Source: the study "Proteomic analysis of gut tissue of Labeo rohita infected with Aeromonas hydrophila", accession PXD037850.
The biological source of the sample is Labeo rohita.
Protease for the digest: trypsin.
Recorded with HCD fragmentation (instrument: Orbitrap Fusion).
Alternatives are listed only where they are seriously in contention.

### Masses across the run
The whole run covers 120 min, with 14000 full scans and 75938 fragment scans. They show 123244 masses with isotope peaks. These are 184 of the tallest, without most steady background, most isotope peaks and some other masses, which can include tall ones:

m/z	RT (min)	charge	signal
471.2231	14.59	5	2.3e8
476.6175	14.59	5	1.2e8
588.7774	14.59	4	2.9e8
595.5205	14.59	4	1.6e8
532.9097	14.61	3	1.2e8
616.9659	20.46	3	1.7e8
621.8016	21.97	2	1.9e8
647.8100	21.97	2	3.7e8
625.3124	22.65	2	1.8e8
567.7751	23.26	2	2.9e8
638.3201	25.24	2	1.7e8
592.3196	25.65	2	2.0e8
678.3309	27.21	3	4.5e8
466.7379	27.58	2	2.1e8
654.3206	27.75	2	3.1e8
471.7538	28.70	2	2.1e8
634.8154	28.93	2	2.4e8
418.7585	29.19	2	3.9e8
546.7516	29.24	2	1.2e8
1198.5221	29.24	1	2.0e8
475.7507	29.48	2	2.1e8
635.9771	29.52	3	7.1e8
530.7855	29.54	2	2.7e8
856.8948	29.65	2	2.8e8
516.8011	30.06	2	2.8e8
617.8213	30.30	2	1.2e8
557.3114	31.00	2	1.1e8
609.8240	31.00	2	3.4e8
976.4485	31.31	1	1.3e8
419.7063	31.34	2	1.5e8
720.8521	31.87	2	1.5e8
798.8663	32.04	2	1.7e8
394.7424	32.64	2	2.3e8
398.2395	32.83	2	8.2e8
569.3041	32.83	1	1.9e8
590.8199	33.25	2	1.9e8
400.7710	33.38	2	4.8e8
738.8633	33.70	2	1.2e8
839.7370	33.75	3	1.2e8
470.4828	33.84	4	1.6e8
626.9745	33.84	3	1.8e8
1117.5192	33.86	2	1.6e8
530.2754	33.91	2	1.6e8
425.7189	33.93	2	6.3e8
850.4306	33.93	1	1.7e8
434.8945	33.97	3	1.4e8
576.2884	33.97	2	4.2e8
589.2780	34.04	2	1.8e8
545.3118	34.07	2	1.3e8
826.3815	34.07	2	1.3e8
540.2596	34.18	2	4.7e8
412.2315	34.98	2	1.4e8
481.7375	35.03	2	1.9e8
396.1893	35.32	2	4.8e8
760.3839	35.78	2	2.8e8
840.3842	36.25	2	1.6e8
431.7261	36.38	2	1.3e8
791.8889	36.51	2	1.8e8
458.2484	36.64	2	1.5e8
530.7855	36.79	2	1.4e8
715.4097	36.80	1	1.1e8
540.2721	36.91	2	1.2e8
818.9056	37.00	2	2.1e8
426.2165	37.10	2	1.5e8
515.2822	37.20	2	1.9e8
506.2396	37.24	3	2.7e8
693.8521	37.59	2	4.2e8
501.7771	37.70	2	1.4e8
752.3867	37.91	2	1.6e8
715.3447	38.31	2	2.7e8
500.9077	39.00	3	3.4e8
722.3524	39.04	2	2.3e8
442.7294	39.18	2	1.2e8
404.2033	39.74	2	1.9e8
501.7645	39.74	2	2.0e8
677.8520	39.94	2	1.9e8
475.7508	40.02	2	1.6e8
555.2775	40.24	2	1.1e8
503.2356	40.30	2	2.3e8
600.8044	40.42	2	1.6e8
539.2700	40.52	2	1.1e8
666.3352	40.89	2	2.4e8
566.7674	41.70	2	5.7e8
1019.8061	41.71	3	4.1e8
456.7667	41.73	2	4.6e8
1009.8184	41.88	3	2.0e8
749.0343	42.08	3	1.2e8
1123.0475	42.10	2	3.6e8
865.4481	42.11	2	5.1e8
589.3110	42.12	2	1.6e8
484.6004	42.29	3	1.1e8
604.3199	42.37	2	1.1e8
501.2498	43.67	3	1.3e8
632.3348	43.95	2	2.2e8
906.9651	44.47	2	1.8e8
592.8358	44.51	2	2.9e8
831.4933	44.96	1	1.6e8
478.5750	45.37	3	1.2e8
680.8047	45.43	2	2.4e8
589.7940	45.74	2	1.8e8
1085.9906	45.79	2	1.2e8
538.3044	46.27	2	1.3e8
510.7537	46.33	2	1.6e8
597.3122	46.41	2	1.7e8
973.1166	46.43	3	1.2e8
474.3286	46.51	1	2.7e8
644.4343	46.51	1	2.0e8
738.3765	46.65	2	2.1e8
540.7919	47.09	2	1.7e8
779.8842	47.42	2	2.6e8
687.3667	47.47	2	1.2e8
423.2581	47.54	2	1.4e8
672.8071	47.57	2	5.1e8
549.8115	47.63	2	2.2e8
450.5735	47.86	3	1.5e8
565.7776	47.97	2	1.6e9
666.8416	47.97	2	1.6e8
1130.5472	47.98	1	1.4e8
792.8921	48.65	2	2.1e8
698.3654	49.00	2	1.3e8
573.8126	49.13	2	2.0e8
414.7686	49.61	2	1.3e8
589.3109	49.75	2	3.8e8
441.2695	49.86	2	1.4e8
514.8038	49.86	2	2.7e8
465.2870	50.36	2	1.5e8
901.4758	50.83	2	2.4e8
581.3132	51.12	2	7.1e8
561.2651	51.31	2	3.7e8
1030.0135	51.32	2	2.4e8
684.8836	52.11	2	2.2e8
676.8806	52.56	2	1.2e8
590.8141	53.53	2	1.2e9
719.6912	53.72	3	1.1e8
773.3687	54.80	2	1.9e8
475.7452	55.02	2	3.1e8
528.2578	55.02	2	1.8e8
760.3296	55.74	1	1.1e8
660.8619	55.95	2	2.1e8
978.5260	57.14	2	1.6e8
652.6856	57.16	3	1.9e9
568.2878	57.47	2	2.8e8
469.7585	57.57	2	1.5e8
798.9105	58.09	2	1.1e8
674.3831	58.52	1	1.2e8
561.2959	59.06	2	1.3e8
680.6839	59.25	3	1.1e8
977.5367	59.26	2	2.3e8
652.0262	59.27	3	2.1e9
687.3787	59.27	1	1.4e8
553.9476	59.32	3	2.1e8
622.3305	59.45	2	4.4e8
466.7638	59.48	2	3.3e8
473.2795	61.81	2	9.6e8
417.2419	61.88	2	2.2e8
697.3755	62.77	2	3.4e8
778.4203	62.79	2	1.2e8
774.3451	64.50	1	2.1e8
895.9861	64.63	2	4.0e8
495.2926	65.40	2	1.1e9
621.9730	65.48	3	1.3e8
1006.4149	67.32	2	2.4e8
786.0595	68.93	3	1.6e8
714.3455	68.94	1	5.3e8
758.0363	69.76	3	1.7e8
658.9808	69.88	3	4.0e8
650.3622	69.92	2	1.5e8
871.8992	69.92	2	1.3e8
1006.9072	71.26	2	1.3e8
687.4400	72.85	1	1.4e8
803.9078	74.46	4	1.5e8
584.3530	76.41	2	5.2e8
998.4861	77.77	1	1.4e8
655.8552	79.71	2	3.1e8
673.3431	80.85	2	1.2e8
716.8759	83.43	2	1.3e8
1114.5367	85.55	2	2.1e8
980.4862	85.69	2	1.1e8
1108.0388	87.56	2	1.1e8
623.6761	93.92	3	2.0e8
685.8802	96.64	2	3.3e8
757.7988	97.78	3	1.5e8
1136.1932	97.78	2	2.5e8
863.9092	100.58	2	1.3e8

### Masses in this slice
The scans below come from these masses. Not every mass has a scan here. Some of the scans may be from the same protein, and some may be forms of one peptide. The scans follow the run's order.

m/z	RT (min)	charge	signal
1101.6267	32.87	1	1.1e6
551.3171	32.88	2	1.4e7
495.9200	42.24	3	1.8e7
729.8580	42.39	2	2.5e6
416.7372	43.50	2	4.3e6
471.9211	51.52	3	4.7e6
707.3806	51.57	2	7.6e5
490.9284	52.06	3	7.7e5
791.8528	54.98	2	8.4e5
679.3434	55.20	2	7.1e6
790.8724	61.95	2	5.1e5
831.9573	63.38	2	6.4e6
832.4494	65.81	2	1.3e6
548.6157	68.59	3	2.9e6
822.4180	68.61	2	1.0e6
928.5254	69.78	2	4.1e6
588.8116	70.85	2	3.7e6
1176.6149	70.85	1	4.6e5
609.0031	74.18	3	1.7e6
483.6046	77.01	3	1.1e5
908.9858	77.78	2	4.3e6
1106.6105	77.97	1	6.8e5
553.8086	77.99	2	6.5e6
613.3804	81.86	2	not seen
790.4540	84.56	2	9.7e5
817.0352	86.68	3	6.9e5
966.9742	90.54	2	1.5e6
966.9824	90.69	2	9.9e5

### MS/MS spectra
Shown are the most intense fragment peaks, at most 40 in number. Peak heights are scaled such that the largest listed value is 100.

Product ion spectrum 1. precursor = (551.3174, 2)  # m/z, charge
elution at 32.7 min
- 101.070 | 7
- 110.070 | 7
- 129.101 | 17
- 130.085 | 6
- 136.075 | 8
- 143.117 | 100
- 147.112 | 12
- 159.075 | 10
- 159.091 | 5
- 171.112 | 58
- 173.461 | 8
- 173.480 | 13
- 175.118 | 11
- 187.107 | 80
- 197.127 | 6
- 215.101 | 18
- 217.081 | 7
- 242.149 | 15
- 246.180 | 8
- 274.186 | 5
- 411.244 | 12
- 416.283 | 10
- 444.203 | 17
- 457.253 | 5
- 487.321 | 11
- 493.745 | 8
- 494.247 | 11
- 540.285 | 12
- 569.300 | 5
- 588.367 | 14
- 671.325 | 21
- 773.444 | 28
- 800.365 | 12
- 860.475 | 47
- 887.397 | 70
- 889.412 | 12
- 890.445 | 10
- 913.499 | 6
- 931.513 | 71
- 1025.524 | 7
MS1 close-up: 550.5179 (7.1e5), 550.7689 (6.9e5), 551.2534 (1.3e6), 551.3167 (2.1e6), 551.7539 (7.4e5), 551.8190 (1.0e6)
Putative IDs:
* AVASGQTAGLVK (0.99)
What each peak is: 101.07 is imm. Q; 129.10 is y1-18; 130.09 is y1-17; 143.12 is a2; 147.11 is y1; 159.08 is internal-AS; 171.11 is b2; 242.15 is b3; 246.18 is y2; 416.28 is y4; 457.25 is y10-18(2+); 487.32 is y5; 588.37 is y6; 773.44 is y8; 860.48 is y9; 913.50 is y10-18; 931.51 is y10
Likely co-fragmented peptide: DVSEMEHVR, charge 2, m/z 551.25; its peaks: 175.12 is y1; 215.10 is b2; 274.19 is y2; 411.24 is y3; 540.29 is y4; 671.33 is y5; 800.37 is y6; 887.40 is y7

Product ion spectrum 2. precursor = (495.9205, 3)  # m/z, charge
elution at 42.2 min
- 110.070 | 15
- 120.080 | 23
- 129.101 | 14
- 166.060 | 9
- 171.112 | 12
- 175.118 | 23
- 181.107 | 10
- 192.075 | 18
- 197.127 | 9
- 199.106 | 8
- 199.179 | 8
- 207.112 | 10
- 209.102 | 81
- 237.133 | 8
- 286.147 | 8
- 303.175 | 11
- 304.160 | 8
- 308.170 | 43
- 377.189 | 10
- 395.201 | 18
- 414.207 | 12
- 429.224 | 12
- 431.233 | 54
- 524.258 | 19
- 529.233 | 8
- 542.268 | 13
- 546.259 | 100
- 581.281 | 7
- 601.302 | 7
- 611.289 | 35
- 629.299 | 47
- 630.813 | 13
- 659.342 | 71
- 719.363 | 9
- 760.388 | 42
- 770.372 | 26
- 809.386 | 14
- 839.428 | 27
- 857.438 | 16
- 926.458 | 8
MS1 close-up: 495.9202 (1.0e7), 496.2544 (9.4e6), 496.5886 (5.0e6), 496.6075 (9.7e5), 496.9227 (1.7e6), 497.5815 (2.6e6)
Putative IDs:
* AHVSFSPTLDQQR (0.99)
What each peak is: 110.07 is imm. H; 120.08 is imm. F; 171.11 is internal-PT-28; 175.12 is y1; 181.11 is a2; 199.11 is internal-PT; 209.10 is b2; 237.13 is internal-HV; 286.15 is y2-17; 303.18 is y2; 308.17 is b3; 377.19 is b4-18; 395.20 is b4; 414.21 is b8(2+); 429.22 is y7(2+); 431.23 is y3; 524.26 is b5-18; 529.23 is y4-17; 542.27 is b5; 546.26 is y4; 581.28 is y10-17(2+); 601.30 is a6; 611.29 is b6-18; 629.30 is b6; 630.81 is y11-17(2+); 659.34 is y5; 760.39 is y6; 809.39 is b8-18; 839.43 is y7-18; 857.44 is y7; 926.46 is y8-18

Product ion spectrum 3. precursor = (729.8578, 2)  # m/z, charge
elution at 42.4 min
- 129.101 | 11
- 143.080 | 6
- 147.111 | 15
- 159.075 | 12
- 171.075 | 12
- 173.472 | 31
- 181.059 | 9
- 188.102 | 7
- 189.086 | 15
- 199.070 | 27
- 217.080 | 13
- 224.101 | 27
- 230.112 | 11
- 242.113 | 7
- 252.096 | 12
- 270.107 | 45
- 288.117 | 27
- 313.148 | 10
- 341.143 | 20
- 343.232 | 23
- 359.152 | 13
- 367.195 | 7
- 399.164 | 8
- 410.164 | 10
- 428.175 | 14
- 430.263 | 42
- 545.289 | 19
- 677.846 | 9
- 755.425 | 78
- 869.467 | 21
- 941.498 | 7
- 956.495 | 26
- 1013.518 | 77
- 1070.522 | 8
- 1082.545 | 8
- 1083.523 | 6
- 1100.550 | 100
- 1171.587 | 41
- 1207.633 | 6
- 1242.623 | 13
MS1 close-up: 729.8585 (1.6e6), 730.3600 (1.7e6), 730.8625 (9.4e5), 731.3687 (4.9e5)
Putative IDs:
* ESAASGSNPLDSPVK (0.99)
What each peak is: 129.10 is y1-18; 143.08 is internal-AA; 147.11 is y1; 159.08 is internal-SA; 189.09 is a2; 199.07 is b2-18; 217.08 is b2; 230.11 is internal-SAA; 270.11 is b3-18; 288.12 is b3; 341.14 is b4-18; 343.23 is y3; 359.15 is b4; 428.18 is b5-18; 430.26 is y4; 545.29 is y5; 755.43 is y7; 869.47 is y8; 956.50 is y9; 1013.52 is y10; 1082.55 is y11-18; 1083.52 is y11-17; 1100.55 is y11; 1171.59 is y12; 1242.62 is y13

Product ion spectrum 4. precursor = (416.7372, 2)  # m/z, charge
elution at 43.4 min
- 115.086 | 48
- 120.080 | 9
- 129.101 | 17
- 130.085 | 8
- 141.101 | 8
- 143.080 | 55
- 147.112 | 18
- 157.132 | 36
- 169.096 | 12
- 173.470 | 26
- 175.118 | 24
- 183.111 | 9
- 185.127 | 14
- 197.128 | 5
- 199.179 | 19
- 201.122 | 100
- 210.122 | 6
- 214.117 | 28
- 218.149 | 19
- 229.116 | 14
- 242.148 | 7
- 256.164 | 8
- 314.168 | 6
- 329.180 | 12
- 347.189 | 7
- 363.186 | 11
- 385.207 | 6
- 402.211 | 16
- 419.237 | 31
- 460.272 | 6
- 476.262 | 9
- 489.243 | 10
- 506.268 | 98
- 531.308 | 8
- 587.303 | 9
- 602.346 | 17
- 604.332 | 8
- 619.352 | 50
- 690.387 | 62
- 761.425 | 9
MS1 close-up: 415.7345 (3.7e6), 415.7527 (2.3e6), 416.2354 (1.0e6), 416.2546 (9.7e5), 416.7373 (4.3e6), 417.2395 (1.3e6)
Putative IDs:
* AAAISPFR (0.99)
What each peak is: 115.09 is a2; 120.08 is imm. F; 143.08 is b2; 157.13 is internal-AI-28; 175.12 is y1; 183.11 is internal-IS-18; 185.13 is internal-AI; 201.12 is internal-IS; 214.12 is b3; 256.16 is internal-AAI; 402.21 is y3-17; 419.24 is y3; 489.24 is y4-17; 506.27 is y4; 619.35 is y5; 690.39 is y6; 761.43 is y7

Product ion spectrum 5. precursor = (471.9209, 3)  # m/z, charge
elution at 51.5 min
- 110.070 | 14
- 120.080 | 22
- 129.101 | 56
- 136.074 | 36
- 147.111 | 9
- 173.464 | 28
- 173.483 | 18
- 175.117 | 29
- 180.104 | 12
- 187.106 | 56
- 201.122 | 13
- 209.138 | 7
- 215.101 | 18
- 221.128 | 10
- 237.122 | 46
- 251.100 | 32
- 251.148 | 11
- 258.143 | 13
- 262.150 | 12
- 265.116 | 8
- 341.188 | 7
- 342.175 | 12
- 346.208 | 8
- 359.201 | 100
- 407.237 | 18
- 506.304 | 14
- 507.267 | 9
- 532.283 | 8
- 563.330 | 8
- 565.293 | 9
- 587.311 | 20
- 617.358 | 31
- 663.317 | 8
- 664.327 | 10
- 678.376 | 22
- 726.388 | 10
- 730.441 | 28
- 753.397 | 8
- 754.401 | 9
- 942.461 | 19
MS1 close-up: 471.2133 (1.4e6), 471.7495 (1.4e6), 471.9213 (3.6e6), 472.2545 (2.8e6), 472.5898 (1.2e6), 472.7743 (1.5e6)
Putative IDs:
* GVIHVGYTDLPSR (0.99)
What each peak is: 110.07 is imm. H; 129.10 is a2; 136.07 is imm. Y; 175.12 is y1; 180.10 is y3(2+); 237.12 is internal-YT-28; 251.15 is internal-IH; 262.15 is y2; 265.12 is internal-YT; 341.19 is y3-18; 342.18 is y3-17; 359.20 is y3; 407.24 is b4; 506.30 is b5; 563.33 is b6; 587.31 is y5; 726.39 is b7; 942.46 is b9

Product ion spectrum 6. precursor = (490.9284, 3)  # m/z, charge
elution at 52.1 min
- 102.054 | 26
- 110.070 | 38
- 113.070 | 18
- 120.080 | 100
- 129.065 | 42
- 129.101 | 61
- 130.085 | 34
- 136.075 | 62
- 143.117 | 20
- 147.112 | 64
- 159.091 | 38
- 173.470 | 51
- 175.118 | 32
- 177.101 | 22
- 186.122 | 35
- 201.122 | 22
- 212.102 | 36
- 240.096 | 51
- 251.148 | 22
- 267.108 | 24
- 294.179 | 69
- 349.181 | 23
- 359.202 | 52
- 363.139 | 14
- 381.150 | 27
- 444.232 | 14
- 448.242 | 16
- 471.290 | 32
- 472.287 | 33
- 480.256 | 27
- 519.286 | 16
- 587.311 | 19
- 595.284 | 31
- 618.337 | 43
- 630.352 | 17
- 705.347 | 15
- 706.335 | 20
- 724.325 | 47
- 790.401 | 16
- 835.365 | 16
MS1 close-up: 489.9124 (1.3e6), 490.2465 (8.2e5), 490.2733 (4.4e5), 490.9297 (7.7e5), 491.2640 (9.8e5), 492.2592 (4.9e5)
Putative IDs:
* [Carbamidomethyl]-GVIHVGYTDLPSR (0.20)
* GVIH[Carbamidomethyl]VGYTDLPSR (0.15)
What each peak is (top candidate): 110.07 is imm. H; 136.08 is imm. Y; 175.12 is y1; 186.12 is a2; 359.20 is y3; 472.29 is y4; 587.31 is y5

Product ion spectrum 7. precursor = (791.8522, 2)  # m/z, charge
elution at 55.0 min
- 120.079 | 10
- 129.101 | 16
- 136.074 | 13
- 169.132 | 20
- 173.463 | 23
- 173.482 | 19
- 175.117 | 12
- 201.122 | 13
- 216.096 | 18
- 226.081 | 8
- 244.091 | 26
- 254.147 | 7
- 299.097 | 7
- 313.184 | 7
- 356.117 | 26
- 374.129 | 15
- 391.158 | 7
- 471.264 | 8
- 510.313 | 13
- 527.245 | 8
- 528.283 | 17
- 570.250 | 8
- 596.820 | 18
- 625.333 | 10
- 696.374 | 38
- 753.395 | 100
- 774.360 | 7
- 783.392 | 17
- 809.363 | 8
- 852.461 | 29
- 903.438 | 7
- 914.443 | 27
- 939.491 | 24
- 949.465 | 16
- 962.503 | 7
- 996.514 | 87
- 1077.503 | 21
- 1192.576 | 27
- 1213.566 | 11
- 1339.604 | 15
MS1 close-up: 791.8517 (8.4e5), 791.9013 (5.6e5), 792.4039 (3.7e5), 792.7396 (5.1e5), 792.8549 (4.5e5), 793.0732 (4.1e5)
Putative IDs:
* NEFDYGTMDHVVR (0.99)
What each peak is: 120.08 is imm. F; 136.07 is imm. Y; 175.12 is y1; 216.10 is a2; 226.08 is b2-18; 244.09 is b2; 374.13 is b3-17; 391.16 is b3; 510.31 is y4; 625.33 is y5; 914.44 is y8; 1077.50 is y9; 1339.60 is y11

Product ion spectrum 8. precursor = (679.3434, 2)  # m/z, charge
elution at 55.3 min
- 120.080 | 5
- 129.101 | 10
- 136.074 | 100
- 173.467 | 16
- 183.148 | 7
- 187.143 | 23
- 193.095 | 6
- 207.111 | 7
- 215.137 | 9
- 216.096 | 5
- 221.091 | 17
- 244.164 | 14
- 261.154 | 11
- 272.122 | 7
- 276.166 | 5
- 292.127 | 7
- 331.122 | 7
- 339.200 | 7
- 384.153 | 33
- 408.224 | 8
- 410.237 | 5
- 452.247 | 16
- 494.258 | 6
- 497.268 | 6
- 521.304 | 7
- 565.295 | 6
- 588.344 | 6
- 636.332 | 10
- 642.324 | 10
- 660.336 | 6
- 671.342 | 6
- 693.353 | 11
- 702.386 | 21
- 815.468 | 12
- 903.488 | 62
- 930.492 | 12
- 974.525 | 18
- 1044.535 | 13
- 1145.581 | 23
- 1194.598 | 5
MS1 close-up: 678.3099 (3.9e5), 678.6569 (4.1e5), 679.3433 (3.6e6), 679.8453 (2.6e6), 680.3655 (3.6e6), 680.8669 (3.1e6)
Putative IDs:
* YGYAPIQASYPK (0.99)
What each peak is: 129.10 is y1-18; 136.07 is imm. Y; 193.10 is a2; 221.09 is b2; 244.16 is y2; 292.13 is internal-GYA; 339.20 is internal-PIQ; 384.15 is b3; 410.24 is internal-APIQ; 452.25 is y8(2+); 494.26 is y4; 497.27 is internal-PIQAS; 565.30 is y5; 693.35 is y6; 903.49 is y8; 974.53 is y9; 1194.60 is y11

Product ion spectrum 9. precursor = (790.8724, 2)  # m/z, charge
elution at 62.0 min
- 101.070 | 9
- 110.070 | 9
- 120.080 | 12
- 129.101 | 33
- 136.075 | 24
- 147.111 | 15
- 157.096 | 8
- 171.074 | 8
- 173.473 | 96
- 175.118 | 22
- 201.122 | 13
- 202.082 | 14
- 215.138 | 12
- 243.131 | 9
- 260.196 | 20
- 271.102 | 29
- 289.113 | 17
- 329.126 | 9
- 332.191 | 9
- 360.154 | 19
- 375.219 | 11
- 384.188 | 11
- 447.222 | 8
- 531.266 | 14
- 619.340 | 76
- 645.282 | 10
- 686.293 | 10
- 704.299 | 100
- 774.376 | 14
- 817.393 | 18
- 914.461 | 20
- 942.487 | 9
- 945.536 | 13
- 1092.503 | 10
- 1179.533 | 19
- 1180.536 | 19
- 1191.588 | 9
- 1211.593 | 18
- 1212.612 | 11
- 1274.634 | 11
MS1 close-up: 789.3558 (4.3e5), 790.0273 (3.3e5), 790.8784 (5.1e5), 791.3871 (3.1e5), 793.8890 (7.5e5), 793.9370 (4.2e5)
Putative IDs:
* SNSLSFQIPC[Carbamidomethyl]DGQK (0.99)
What each peak is: 101.07 is imm. Q; 120.08 is imm. F; 129.10 is y1-18; 147.11 is y1; 202.08 is b2; 271.10 is b3-18; 289.11 is b3; 332.19 is y3; 384.19 is b4-18; 447.22 is y4; 686.29 is y6-18; 704.30 is y6; 817.39 is y7; 1092.50 is y9; 1179.53 is y10; 1180.54 is y10 M+1; 1274.63 is y11-18

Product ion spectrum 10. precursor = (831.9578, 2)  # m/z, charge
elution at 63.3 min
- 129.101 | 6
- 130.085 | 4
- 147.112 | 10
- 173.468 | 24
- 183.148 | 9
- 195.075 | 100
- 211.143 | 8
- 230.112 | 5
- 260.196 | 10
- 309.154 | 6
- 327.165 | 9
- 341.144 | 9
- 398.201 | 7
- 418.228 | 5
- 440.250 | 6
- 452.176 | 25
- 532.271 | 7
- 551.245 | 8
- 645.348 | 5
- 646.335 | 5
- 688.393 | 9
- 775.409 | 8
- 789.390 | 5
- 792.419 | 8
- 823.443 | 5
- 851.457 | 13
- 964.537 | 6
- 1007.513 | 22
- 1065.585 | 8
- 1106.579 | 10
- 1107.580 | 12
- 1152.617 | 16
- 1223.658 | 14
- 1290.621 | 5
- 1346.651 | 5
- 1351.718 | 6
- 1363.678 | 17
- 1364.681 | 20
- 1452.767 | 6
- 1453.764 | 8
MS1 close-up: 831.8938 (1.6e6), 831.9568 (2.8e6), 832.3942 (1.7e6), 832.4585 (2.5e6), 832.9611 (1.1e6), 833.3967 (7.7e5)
Putative IDs:
* LPTQASTLYSNNIIK (0.99)
What each peak is: 129.10 is y1-18; 130.09 is y1-17; 147.11 is y1; 183.15 is a2; 211.14 is b2; 260.20 is y2; 309.15 is internal-PTQ-18; 327.17 is internal-PTQ; 398.20 is internal-PTQA; 440.25 is b4; 688.39 is y6; 775.41 is y14(2+); 823.44 is precursor-17(2+); 851.46 is y7; 964.54 is y8; 1065.59 is y9; 1152.62 is y10; 1223.66 is y11; 1290.62 is b12; 1351.72 is y12; 1452.77 is y13; 1453.76 is y13 M+1

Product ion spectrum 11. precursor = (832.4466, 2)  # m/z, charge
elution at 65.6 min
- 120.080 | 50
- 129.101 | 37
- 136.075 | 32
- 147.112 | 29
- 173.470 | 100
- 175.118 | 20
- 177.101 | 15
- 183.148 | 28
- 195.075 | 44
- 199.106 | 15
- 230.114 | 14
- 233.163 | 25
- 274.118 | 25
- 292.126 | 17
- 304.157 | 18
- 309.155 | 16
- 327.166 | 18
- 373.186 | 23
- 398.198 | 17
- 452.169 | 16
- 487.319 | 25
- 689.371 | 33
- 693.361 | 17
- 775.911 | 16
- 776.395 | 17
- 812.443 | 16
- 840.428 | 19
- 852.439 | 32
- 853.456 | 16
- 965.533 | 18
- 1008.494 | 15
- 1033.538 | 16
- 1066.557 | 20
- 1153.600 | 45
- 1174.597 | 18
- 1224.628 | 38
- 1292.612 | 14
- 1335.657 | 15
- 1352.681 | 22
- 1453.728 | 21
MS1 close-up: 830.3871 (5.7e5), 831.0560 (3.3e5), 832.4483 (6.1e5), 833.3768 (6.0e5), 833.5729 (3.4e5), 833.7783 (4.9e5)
Against scan 10, this peptide measures about 0.98 Da heavier. The peaks in common include scan 10's y1. Shifted by that mass: that scan's y6 to 689.37, y7 to 852.44, y8 to 965.53, y9 to 1066.56, y10 to 1153.60.
Putative IDs:
* LPTQASTLYSN[Deamidated]NIIK (0.95)
What each peak is: 129.10 is y1-18; 136.08 is imm. Y; 147.11 is y1; 183.15 is a2; 398.20 is internal-PTQA; 487.32 is y4; 689.37 is y6; 775.91 is y14(2+); 812.44 is b8; 852.44 is y7; 965.53 is y8; 1066.56 is y9; 1153.60 is y10; 1224.63 is y11; 1335.66 is y12-17; 1352.68 is y12; 1453.73 is y13

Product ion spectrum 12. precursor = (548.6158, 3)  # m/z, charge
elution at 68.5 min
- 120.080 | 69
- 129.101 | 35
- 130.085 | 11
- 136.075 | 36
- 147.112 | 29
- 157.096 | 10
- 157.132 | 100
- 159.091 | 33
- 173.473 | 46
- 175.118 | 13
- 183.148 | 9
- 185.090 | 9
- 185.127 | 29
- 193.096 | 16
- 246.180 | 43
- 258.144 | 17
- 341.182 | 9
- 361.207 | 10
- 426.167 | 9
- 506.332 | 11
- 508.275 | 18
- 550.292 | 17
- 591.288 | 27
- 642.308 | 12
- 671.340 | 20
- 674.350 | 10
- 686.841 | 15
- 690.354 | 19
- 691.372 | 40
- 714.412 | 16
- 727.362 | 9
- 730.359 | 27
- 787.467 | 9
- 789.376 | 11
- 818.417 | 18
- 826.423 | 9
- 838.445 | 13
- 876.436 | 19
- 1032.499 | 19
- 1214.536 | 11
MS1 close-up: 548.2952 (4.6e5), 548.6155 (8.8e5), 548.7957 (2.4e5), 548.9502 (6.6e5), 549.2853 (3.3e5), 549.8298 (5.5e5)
Putative IDs:
* AISPDKDVFYFDVK (0.99)
What each peak is: 120.08 is imm. F; 129.10 is y1-18; 130.09 is y1-17; 136.08 is imm. Y; 147.11 is y1; 157.10 is internal-SP-28; 157.13 is a2; 185.09 is internal-SP; 185.13 is b2; 246.18 is y2; 341.18 is internal-PDK; 361.21 is y3; 426.17 is internal-YFD; 508.28 is y4; 642.31 is b11(2+); 671.34 is y5; 686.84 is y11(2+); 727.36 is b7; 730.36 is y12(2+); 826.42 is b8; 1032.50 is y8

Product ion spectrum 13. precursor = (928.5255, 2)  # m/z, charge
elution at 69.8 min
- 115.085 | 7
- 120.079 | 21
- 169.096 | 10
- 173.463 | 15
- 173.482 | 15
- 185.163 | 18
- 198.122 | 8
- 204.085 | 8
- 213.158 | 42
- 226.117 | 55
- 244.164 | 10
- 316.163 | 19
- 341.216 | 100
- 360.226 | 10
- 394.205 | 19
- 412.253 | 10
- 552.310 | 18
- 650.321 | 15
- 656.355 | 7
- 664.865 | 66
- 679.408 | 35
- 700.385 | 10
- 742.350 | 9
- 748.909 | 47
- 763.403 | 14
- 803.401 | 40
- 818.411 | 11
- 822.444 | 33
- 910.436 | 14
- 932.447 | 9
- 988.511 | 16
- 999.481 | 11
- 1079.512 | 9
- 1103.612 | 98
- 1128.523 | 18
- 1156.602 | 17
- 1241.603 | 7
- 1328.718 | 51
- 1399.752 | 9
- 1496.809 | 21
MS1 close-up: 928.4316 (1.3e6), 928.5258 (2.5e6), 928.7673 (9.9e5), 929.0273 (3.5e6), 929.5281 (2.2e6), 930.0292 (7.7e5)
Putative IDs:
* VLFPAPQPNNVPVAAPPK (0.99)
What each peak is: 120.08 is imm. F; 169.10 is internal-PA; 185.16 is a2; 198.12 is internal-PQ-28; 213.16 is b2; 226.12 is internal-PQ; 244.16 is y2; 316.16 is internal-FPA; 341.22 is y3; 360.23 is b3; 394.21 is internal-PAPQ; 412.25 is y4; 552.31 is y11(2+); 650.32 is internal-PQPNNV; 656.36 is y13-17(2+); 664.87 is y13(2+); 679.41 is y7; 700.39 is y14(2+); 748.91 is y15(2+); 822.44 is y16(2+); 1103.61 is y11; 1328.72 is y13; 1399.75 is y14; 1496.81 is y15
Likely co-fragmented peptide: AYHEQLSVAEITNSC[Carbamidomethyl]FEPSNQMVK, charge 3, m/z 928.10; its peaks: 742.35 is b6; 803.40 is y7; 932.45 is y8; 999.48 is b9; 1079.51 is y9; 1128.52 is b10; 1241.60 is b11

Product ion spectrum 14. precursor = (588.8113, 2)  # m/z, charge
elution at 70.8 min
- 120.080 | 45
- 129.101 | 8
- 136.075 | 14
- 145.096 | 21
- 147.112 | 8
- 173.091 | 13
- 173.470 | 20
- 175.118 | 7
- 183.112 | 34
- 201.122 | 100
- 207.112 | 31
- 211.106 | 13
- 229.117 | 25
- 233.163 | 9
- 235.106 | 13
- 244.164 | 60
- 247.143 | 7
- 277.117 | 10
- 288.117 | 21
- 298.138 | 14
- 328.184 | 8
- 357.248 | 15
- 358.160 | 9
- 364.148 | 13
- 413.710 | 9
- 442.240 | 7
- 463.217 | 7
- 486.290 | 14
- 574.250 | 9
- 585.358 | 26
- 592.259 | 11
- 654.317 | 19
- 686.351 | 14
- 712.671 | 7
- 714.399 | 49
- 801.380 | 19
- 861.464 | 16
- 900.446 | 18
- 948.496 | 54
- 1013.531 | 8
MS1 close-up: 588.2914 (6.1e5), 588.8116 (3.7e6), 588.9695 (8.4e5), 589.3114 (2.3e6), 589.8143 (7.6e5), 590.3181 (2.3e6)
Putative IDs:
* EVSFEVELPK (0.99)
What each peak is: 120.08 is imm. F; 129.10 is y1-18; 147.11 is y1; 201.12 is a2; 207.11 is internal-SF-28; 211.11 is b2-18; 229.12 is b2; 235.11 is internal-SF; 244.16 is y2; 277.12 is internal-FE; 298.14 is b3-18; 357.25 is y3; 358.16 is internal-EVE; 364.15 is internal-SFE; 463.22 is b4; 486.29 is y4; 574.25 is b5-18; 585.36 is y5; 592.26 is b5; 714.40 is y6; 861.46 is y7; 948.50 is y8

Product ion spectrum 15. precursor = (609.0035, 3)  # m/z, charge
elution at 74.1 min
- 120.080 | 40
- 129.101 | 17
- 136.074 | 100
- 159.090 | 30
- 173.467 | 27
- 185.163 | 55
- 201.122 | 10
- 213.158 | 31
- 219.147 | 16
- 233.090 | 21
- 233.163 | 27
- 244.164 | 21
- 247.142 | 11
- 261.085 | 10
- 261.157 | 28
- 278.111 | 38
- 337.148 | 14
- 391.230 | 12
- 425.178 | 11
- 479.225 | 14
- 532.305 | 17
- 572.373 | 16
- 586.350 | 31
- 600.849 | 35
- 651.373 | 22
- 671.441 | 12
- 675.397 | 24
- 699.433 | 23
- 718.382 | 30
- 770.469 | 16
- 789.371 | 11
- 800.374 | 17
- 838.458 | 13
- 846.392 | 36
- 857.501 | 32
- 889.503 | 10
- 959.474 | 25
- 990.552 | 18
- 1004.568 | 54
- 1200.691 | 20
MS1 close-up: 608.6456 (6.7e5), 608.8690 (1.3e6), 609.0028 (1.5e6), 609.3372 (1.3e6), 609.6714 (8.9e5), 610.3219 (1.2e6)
Putative IDs:
* YNFVTPLTSMVVTKPK (0.99)
What each peak is: 120.08 is imm. F; 129.10 is y1-18; 136.07 is imm. Y; 244.16 is y2; 261.09 is b2-17; 278.11 is b2; 425.18 is b3; 572.37 is y5; 600.85 is y11(2+); 651.37 is y12(2+); 671.44 is y6; 889.50 is y8; 990.55 is y9; 1200.69 is y11

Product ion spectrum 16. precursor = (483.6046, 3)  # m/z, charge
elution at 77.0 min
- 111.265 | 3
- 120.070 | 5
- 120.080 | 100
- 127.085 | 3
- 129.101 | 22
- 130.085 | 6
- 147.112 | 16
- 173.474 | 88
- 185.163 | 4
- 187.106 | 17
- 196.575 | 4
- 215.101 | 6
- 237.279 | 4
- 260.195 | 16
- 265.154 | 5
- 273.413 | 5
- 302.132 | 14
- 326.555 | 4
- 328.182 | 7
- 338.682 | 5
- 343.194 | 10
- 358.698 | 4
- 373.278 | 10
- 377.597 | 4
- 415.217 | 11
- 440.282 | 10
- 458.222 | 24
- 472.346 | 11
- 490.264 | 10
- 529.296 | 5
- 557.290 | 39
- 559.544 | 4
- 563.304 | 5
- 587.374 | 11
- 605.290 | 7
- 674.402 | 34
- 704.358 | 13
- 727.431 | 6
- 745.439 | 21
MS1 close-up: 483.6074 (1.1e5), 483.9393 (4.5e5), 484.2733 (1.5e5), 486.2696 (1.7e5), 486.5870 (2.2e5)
Putative IDs:
* DVKDVFASDVLLK (0.99)
What each peak is: 120.08 is imm. F; 129.10 is y1-18; 130.09 is y1-17; 147.11 is y1; 187.11 is a2; 215.10 is b2; 260.20 is y2; 302.13 is internal-SDV; 328.18 is internal-DVL; 343.19 is b3; 373.28 is y3; 415.22 is internal-SDVL; 458.22 is b4; 472.35 is y4; 490.26 is internal-KDVF; 529.30 is a5; 557.29 is b5; 587.37 is y5; 674.40 is y6; 704.36 is b6; 727.43 is y7-18; 745.44 is y7

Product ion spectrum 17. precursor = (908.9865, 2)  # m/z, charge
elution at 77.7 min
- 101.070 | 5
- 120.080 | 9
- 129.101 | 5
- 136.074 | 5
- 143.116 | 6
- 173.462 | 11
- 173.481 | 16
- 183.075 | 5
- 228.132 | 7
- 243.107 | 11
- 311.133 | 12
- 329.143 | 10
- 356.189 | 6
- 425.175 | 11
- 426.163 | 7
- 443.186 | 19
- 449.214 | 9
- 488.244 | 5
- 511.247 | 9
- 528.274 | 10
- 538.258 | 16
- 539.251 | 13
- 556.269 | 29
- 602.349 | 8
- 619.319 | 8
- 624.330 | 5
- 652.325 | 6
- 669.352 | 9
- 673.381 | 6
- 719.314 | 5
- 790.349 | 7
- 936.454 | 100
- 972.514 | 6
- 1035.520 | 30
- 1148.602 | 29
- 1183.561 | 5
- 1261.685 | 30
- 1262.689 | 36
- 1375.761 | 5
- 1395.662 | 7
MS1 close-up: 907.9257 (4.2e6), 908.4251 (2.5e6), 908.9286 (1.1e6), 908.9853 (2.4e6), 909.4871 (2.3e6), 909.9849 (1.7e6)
Putative IDs:
* EAQNIIIVPGYGLC[Carbamidomethyl]AAK (0.99)
What each peak is: 101.07 is imm. Q; 129.10 is y1-18; 136.07 is imm. Y; 183.08 is b2-18; 228.13 is internal-NI; 243.11 is internal-QN; 311.13 is b3-18; 329.14 is b3; 356.19 is internal-QNI; 425.18 is b4-18; 426.16 is b4-17; 443.19 is b4; 449.21 is y4; 488.24 is internal-PGYGL; 528.27 is a5; 538.26 is b5-18; 556.27 is b5; 619.32 is y6; 652.33 is b6-17; 669.35 is b6; 936.45 is y9; 1035.52 is y10; 1148.60 is y11; 1261.69 is y12; 1262.69 is y12 M+1

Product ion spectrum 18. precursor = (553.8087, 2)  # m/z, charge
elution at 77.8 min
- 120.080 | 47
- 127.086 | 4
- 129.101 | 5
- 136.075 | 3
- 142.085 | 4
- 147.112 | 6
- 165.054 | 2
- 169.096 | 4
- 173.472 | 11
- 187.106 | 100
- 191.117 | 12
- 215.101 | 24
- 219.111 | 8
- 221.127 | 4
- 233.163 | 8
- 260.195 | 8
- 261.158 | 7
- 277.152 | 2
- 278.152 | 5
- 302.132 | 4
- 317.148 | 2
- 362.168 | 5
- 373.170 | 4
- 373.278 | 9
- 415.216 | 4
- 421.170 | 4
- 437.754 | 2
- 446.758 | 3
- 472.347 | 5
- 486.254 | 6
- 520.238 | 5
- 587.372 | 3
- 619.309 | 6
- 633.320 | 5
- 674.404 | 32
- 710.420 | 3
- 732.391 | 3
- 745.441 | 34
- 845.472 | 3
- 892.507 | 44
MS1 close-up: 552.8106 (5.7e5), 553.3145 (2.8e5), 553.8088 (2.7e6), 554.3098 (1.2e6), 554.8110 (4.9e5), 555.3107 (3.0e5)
Compared with scan 16, this peptide measures about 342.19 Da lighter. Recurring here: scan 16's b2, y1, y2, y3, y4, y5, y6 and y7. Moved by the same mass: that scan's b6 to 362.17 (b3 here).
Putative IDs:
* DVFASDVLLK (0.99)
What each peak is: 120.08 is imm. F; 129.10 is y1-18; 147.11 is y1; 187.11 is a2; 191.12 is internal-FA-28; 215.10 is b2; 219.11 is internal-FA; 260.20 is y2; 302.13 is internal-SDV; 362.17 is b3; 373.17 is internal-ASDV; 373.28 is y3; 415.22 is internal-SDVL; 421.17 is internal-FASD; 437.75 is y8-18(2+); 446.76 is y8(2+); 472.35 is y4; 520.24 is b5; 587.37 is y5; 674.40 is y6; 745.44 is y7; 892.51 is y8

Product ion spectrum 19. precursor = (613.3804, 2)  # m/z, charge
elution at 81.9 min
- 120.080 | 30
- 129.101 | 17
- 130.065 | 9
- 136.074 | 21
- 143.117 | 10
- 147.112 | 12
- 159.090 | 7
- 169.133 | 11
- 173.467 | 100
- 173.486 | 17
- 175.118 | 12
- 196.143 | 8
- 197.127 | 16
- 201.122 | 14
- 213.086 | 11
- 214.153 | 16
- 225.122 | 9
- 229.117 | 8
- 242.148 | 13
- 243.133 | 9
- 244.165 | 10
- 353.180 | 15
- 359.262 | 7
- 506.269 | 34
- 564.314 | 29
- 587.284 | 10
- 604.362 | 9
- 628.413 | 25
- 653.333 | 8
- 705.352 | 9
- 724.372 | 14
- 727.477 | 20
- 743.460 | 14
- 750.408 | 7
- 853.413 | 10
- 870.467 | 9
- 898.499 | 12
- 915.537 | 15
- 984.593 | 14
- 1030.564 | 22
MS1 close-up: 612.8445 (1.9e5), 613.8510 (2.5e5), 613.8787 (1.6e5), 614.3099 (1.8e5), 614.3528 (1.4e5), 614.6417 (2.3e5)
Putative IDs:
* QIQIDGLVVLK (0.90)
What each peak is: 129.10 is y1-18; 147.11 is y1; 214.15 is a2; 225.12 is b2-17; 242.15 is b2; 353.18 is b3-17; 359.26 is y3; 743.46 is y7; 750.41 is b7-18; 984.59 is y9
Likely co-fragmented peptide: KFDLNSPWEAFPAYR, charge 3, m/z 614.31; its peaks: 175.12 is y1; 506.27 is y4; 653.33 is y5; 705.35 is b6; 724.37 is y6; 853.41 is y7

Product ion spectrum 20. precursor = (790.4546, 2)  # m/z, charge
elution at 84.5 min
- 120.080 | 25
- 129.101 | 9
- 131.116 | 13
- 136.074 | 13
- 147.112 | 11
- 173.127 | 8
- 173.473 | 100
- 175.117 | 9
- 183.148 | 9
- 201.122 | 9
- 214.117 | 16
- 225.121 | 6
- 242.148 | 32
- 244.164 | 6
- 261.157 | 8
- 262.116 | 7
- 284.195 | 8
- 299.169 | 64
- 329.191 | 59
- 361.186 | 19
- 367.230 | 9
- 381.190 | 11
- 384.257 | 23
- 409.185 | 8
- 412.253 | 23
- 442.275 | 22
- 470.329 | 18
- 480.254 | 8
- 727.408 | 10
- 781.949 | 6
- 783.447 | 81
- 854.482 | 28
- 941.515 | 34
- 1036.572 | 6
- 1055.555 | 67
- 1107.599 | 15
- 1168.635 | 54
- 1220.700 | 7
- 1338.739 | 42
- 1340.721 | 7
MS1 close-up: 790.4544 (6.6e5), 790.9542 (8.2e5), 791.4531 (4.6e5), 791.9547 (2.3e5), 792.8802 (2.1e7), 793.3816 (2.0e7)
Putative IDs:
* LQGLLNSAPLMLPGR (0.99)
What each peak is: 175.12 is y1; 225.12 is b2-17; 242.15 is b2; 284.20 is internal-GLL; 299.17 is b3; 329.19 is y3; 384.26 is a4; 412.25 is b4; 442.28 is y4; 783.45 is y7; 854.48 is y8; 941.52 is y9; 1055.56 is y10; 1168.64 is y11; 1338.74 is y13

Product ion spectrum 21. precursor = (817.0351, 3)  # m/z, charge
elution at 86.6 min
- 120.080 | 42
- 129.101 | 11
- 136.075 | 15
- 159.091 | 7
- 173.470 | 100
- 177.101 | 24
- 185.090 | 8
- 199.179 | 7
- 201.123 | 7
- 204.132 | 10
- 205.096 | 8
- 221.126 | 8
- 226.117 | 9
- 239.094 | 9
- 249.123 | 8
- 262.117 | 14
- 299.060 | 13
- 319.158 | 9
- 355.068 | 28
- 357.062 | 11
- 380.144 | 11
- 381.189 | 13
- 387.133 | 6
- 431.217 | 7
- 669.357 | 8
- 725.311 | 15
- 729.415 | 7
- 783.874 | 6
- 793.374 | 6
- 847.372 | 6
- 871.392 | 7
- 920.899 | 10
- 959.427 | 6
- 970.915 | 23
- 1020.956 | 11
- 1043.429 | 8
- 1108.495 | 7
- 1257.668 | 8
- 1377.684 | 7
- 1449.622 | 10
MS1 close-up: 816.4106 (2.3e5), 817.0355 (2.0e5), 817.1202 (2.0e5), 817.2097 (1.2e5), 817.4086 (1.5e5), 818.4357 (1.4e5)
Putative IDs: not identified

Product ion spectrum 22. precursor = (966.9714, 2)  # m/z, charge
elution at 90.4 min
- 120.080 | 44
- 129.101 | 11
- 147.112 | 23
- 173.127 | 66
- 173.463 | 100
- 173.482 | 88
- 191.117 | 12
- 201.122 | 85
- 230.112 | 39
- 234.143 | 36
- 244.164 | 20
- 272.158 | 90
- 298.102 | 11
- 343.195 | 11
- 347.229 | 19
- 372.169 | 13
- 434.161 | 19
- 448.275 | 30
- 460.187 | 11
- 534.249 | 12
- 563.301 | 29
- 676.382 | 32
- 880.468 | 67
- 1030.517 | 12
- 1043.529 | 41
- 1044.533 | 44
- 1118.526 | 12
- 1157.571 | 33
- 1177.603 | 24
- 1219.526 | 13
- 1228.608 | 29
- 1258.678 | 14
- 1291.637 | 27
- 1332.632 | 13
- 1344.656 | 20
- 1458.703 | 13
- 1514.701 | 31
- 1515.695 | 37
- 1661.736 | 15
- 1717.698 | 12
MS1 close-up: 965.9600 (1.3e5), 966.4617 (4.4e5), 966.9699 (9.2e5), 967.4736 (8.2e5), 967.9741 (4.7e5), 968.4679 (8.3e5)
Putative IDs:
* SLAFGNDANYGFLDTLSK (0.99)
What each peak is: 120.08 is imm. F; 129.10 is y1-18; 147.11 is y1; 173.13 is a2; 201.12 is b2; 234.14 is y2; 244.16 is a3; 272.16 is b3; 347.23 is y3; 434.16 is internal-FGND; 448.28 is y4; 563.30 is y5; 676.38 is y6; 880.47 is y8; 1043.53 is y9; 1044.53 is y9 M+1; 1157.57 is y10; 1228.61 is y11; 1514.70 is y14; 1515.70 is y14 M+1; 1661.74 is y15

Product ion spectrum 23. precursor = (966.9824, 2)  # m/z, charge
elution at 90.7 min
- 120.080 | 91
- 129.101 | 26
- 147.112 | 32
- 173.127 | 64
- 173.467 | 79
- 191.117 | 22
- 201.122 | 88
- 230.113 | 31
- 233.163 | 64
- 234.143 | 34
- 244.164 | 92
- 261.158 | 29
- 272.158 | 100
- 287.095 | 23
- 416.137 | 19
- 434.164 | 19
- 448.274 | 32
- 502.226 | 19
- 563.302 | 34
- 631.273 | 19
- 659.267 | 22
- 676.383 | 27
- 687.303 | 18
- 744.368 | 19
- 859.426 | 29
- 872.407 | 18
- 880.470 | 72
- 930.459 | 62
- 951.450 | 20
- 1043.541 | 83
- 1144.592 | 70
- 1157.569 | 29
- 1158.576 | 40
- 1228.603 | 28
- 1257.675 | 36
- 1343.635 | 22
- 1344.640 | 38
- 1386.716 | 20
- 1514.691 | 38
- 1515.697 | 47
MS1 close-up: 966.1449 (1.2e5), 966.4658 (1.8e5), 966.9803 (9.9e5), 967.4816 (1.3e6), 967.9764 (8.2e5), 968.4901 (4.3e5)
The same precursor as scan 22 and at about the same time. Recurring here: that scan's y4, y5, y6, y8, y9, y10, y11 and y14.
Putative IDs:
* SLAFGNDANYGFLDTLSK (0.90)
What each peak is: 120.08 is imm. F; 129.10 is y1-18; 147.11 is y1; 173.13 is a2; 201.12 is b2; 233.16 is internal-FL-28; 234.14 is y2; 244.16 is a3; 261.16 is internal-FL; 272.16 is b3; 287.10 is internal-GND; 434.16 is internal-FGND; 448.27 is y4; 563.30 is y5; 676.38 is y6; 687.30 is b7-18; 880.47 is y8; 1043.54 is y9; 1157.57 is y10; 1158.58 is y10 M+1; 1228.60 is y11; 1343.64 is y12; 1514.69 is y14; 1515.70 is y14 M+1

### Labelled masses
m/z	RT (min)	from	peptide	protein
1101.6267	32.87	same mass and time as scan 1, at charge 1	AVASGQTAGLVK	Inter-alpha-trypsin inhibitor heavy chain H3 (A0A498NH74)
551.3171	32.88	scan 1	AVASGQTAGLVK	Inter-alpha-trypsin inhibitor heavy chain H3 (A0A498NH74)
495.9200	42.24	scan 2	AHVSFSPTLDQQR	Inter-alpha-trypsin inhibitor heavy chain H3 (A0A498NH74)
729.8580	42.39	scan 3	ESAASGSNPLDSPVK	Eukaryotic translation initiation factor 3 subunit H (A0A498M0J2)
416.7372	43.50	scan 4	AAAISPFR	NAD(P) transhydrogenase, mitochondrial (A0A498N8P1)
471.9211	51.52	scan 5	GVIHVGYTDLPSR	NAD(P) transhydrogenase, mitochondrial (A0A498N8P1)
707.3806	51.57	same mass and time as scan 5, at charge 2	GVIHVGYTDLPSR	NAD(P) transhydrogenase, mitochondrial (A0A498N8P1)
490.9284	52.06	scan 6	[Carbamidomethyl]-GVIHVGYTDLPSR (only a guess)	NAD(P) transhydrogenase, mitochondrial (A0A498N8P1), if the peptide is right
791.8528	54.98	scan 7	NEFDYGTMDHVVR	NAD(P) transhydrogenase, mitochondrial (A0A498N8P1)
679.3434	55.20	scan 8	YGYAPIQASYPK	Inter-alpha-trypsin inhibitor heavy chain H3 (A0A498NH74)
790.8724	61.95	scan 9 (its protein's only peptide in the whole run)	SNSLSFQIPC[Carbamidomethyl]DGQK	Receptor-type tyrosine-phosphatase C-like protein (A0A498MAE9) (rests on one peptide)
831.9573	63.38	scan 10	LPTQASTLYSNNIIK	NAD(P) transhydrogenase, mitochondrial (A0A498N8P1)
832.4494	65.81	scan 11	LPTQASTLYSN[Deamidated]NIIK	NAD(P) transhydrogenase, mitochondrial (A0A498N8P1)
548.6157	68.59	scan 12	AISPDKDVFYFDVK	NAD(P) transhydrogenase, mitochondrial (A0A498N8P1)
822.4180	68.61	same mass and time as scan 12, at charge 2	AISPDKDVFYFDVK	NAD(P) transhydrogenase, mitochondrial (A0A498N8P1)
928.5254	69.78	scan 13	VLFPAPQPNNVPVAAPPK	NAD(P) transhydrogenase, mitochondrial (A0A498N8P1)
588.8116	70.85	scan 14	EVSFEVELPK	Inter-alpha-trypsin inhibitor heavy chain H3 (A0A498NH74)
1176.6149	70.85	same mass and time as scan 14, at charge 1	EVSFEVELPK	Inter-alpha-trypsin inhibitor heavy chain H3 (A0A498NH74)
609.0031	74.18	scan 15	YNFVTPLTSMVVTKPK	Inter-alpha-trypsin inhibitor heavy chain H3 (A0A498NH74)
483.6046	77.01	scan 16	DVKDVFASDVLLK	NAD(P) transhydrogenase, mitochondrial (A0A498N8P1)
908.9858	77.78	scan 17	EAQNIIIVPGYGLC[Carbamidomethyl]AAK	NAD(P) transhydrogenase, mitochondrial (A0A498N8P1)
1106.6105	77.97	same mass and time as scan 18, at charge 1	DVFASDVLLK	NAD(P) transhydrogenase, mitochondrial (A0A498N8P1)
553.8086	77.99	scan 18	DVFASDVLLK	NAD(P) transhydrogenase, mitochondrial (A0A498N8P1)
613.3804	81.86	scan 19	QIQIDGLVVLK	Eukaryotic translation initiation factor 3 subunit H (A0A498M0J2)
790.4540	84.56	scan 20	LQGLLNSAPLMLPGR	NAD(P) transhydrogenase, mitochondrial (A0A498N8P1)
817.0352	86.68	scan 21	not assigned	-
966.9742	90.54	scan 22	SLAFGNDANYGFLDTLSK	Inter-alpha-trypsin inhibitor heavy chain H3 (A0A498NH74)
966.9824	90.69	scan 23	SLAFGNDANYGFLDTLSK	Inter-alpha-trypsin inhibitor heavy chain H3 (A0A498NH74)

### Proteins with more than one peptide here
- Scans 1, 2, 8, 14, 15, 22 and 23: 6 peptides of Inter-alpha-trypsin inhibitor heavy chain H3 (ROHU_036193, A0A498NH74). These scans cover residues 811-820, 853-864, 916-928, 1119-1136, 1280-1295 and 1319-1330 of its 1584 residues.
- Scans 3 and 19: 2 peptides of Eukaryotic translation initiation factor 3 subunit H (ROHU_028810, A0A498M0J2). These scans cover residues 6-31 of its 140 residues.
- Scans 4, 5, 7, 10, 11, 12, 13, 16, 17, 18 and 20: 10 peptides of NAD(P) transhydrogenase, mitochondrial (ROHU_020409, A0A498N8P1). These scans cover residues 114-126, 347-374, 378-404, 414-431, 443-450, 743-757 and 903-919 of its 1063 residues. Scan 6 may belong here too.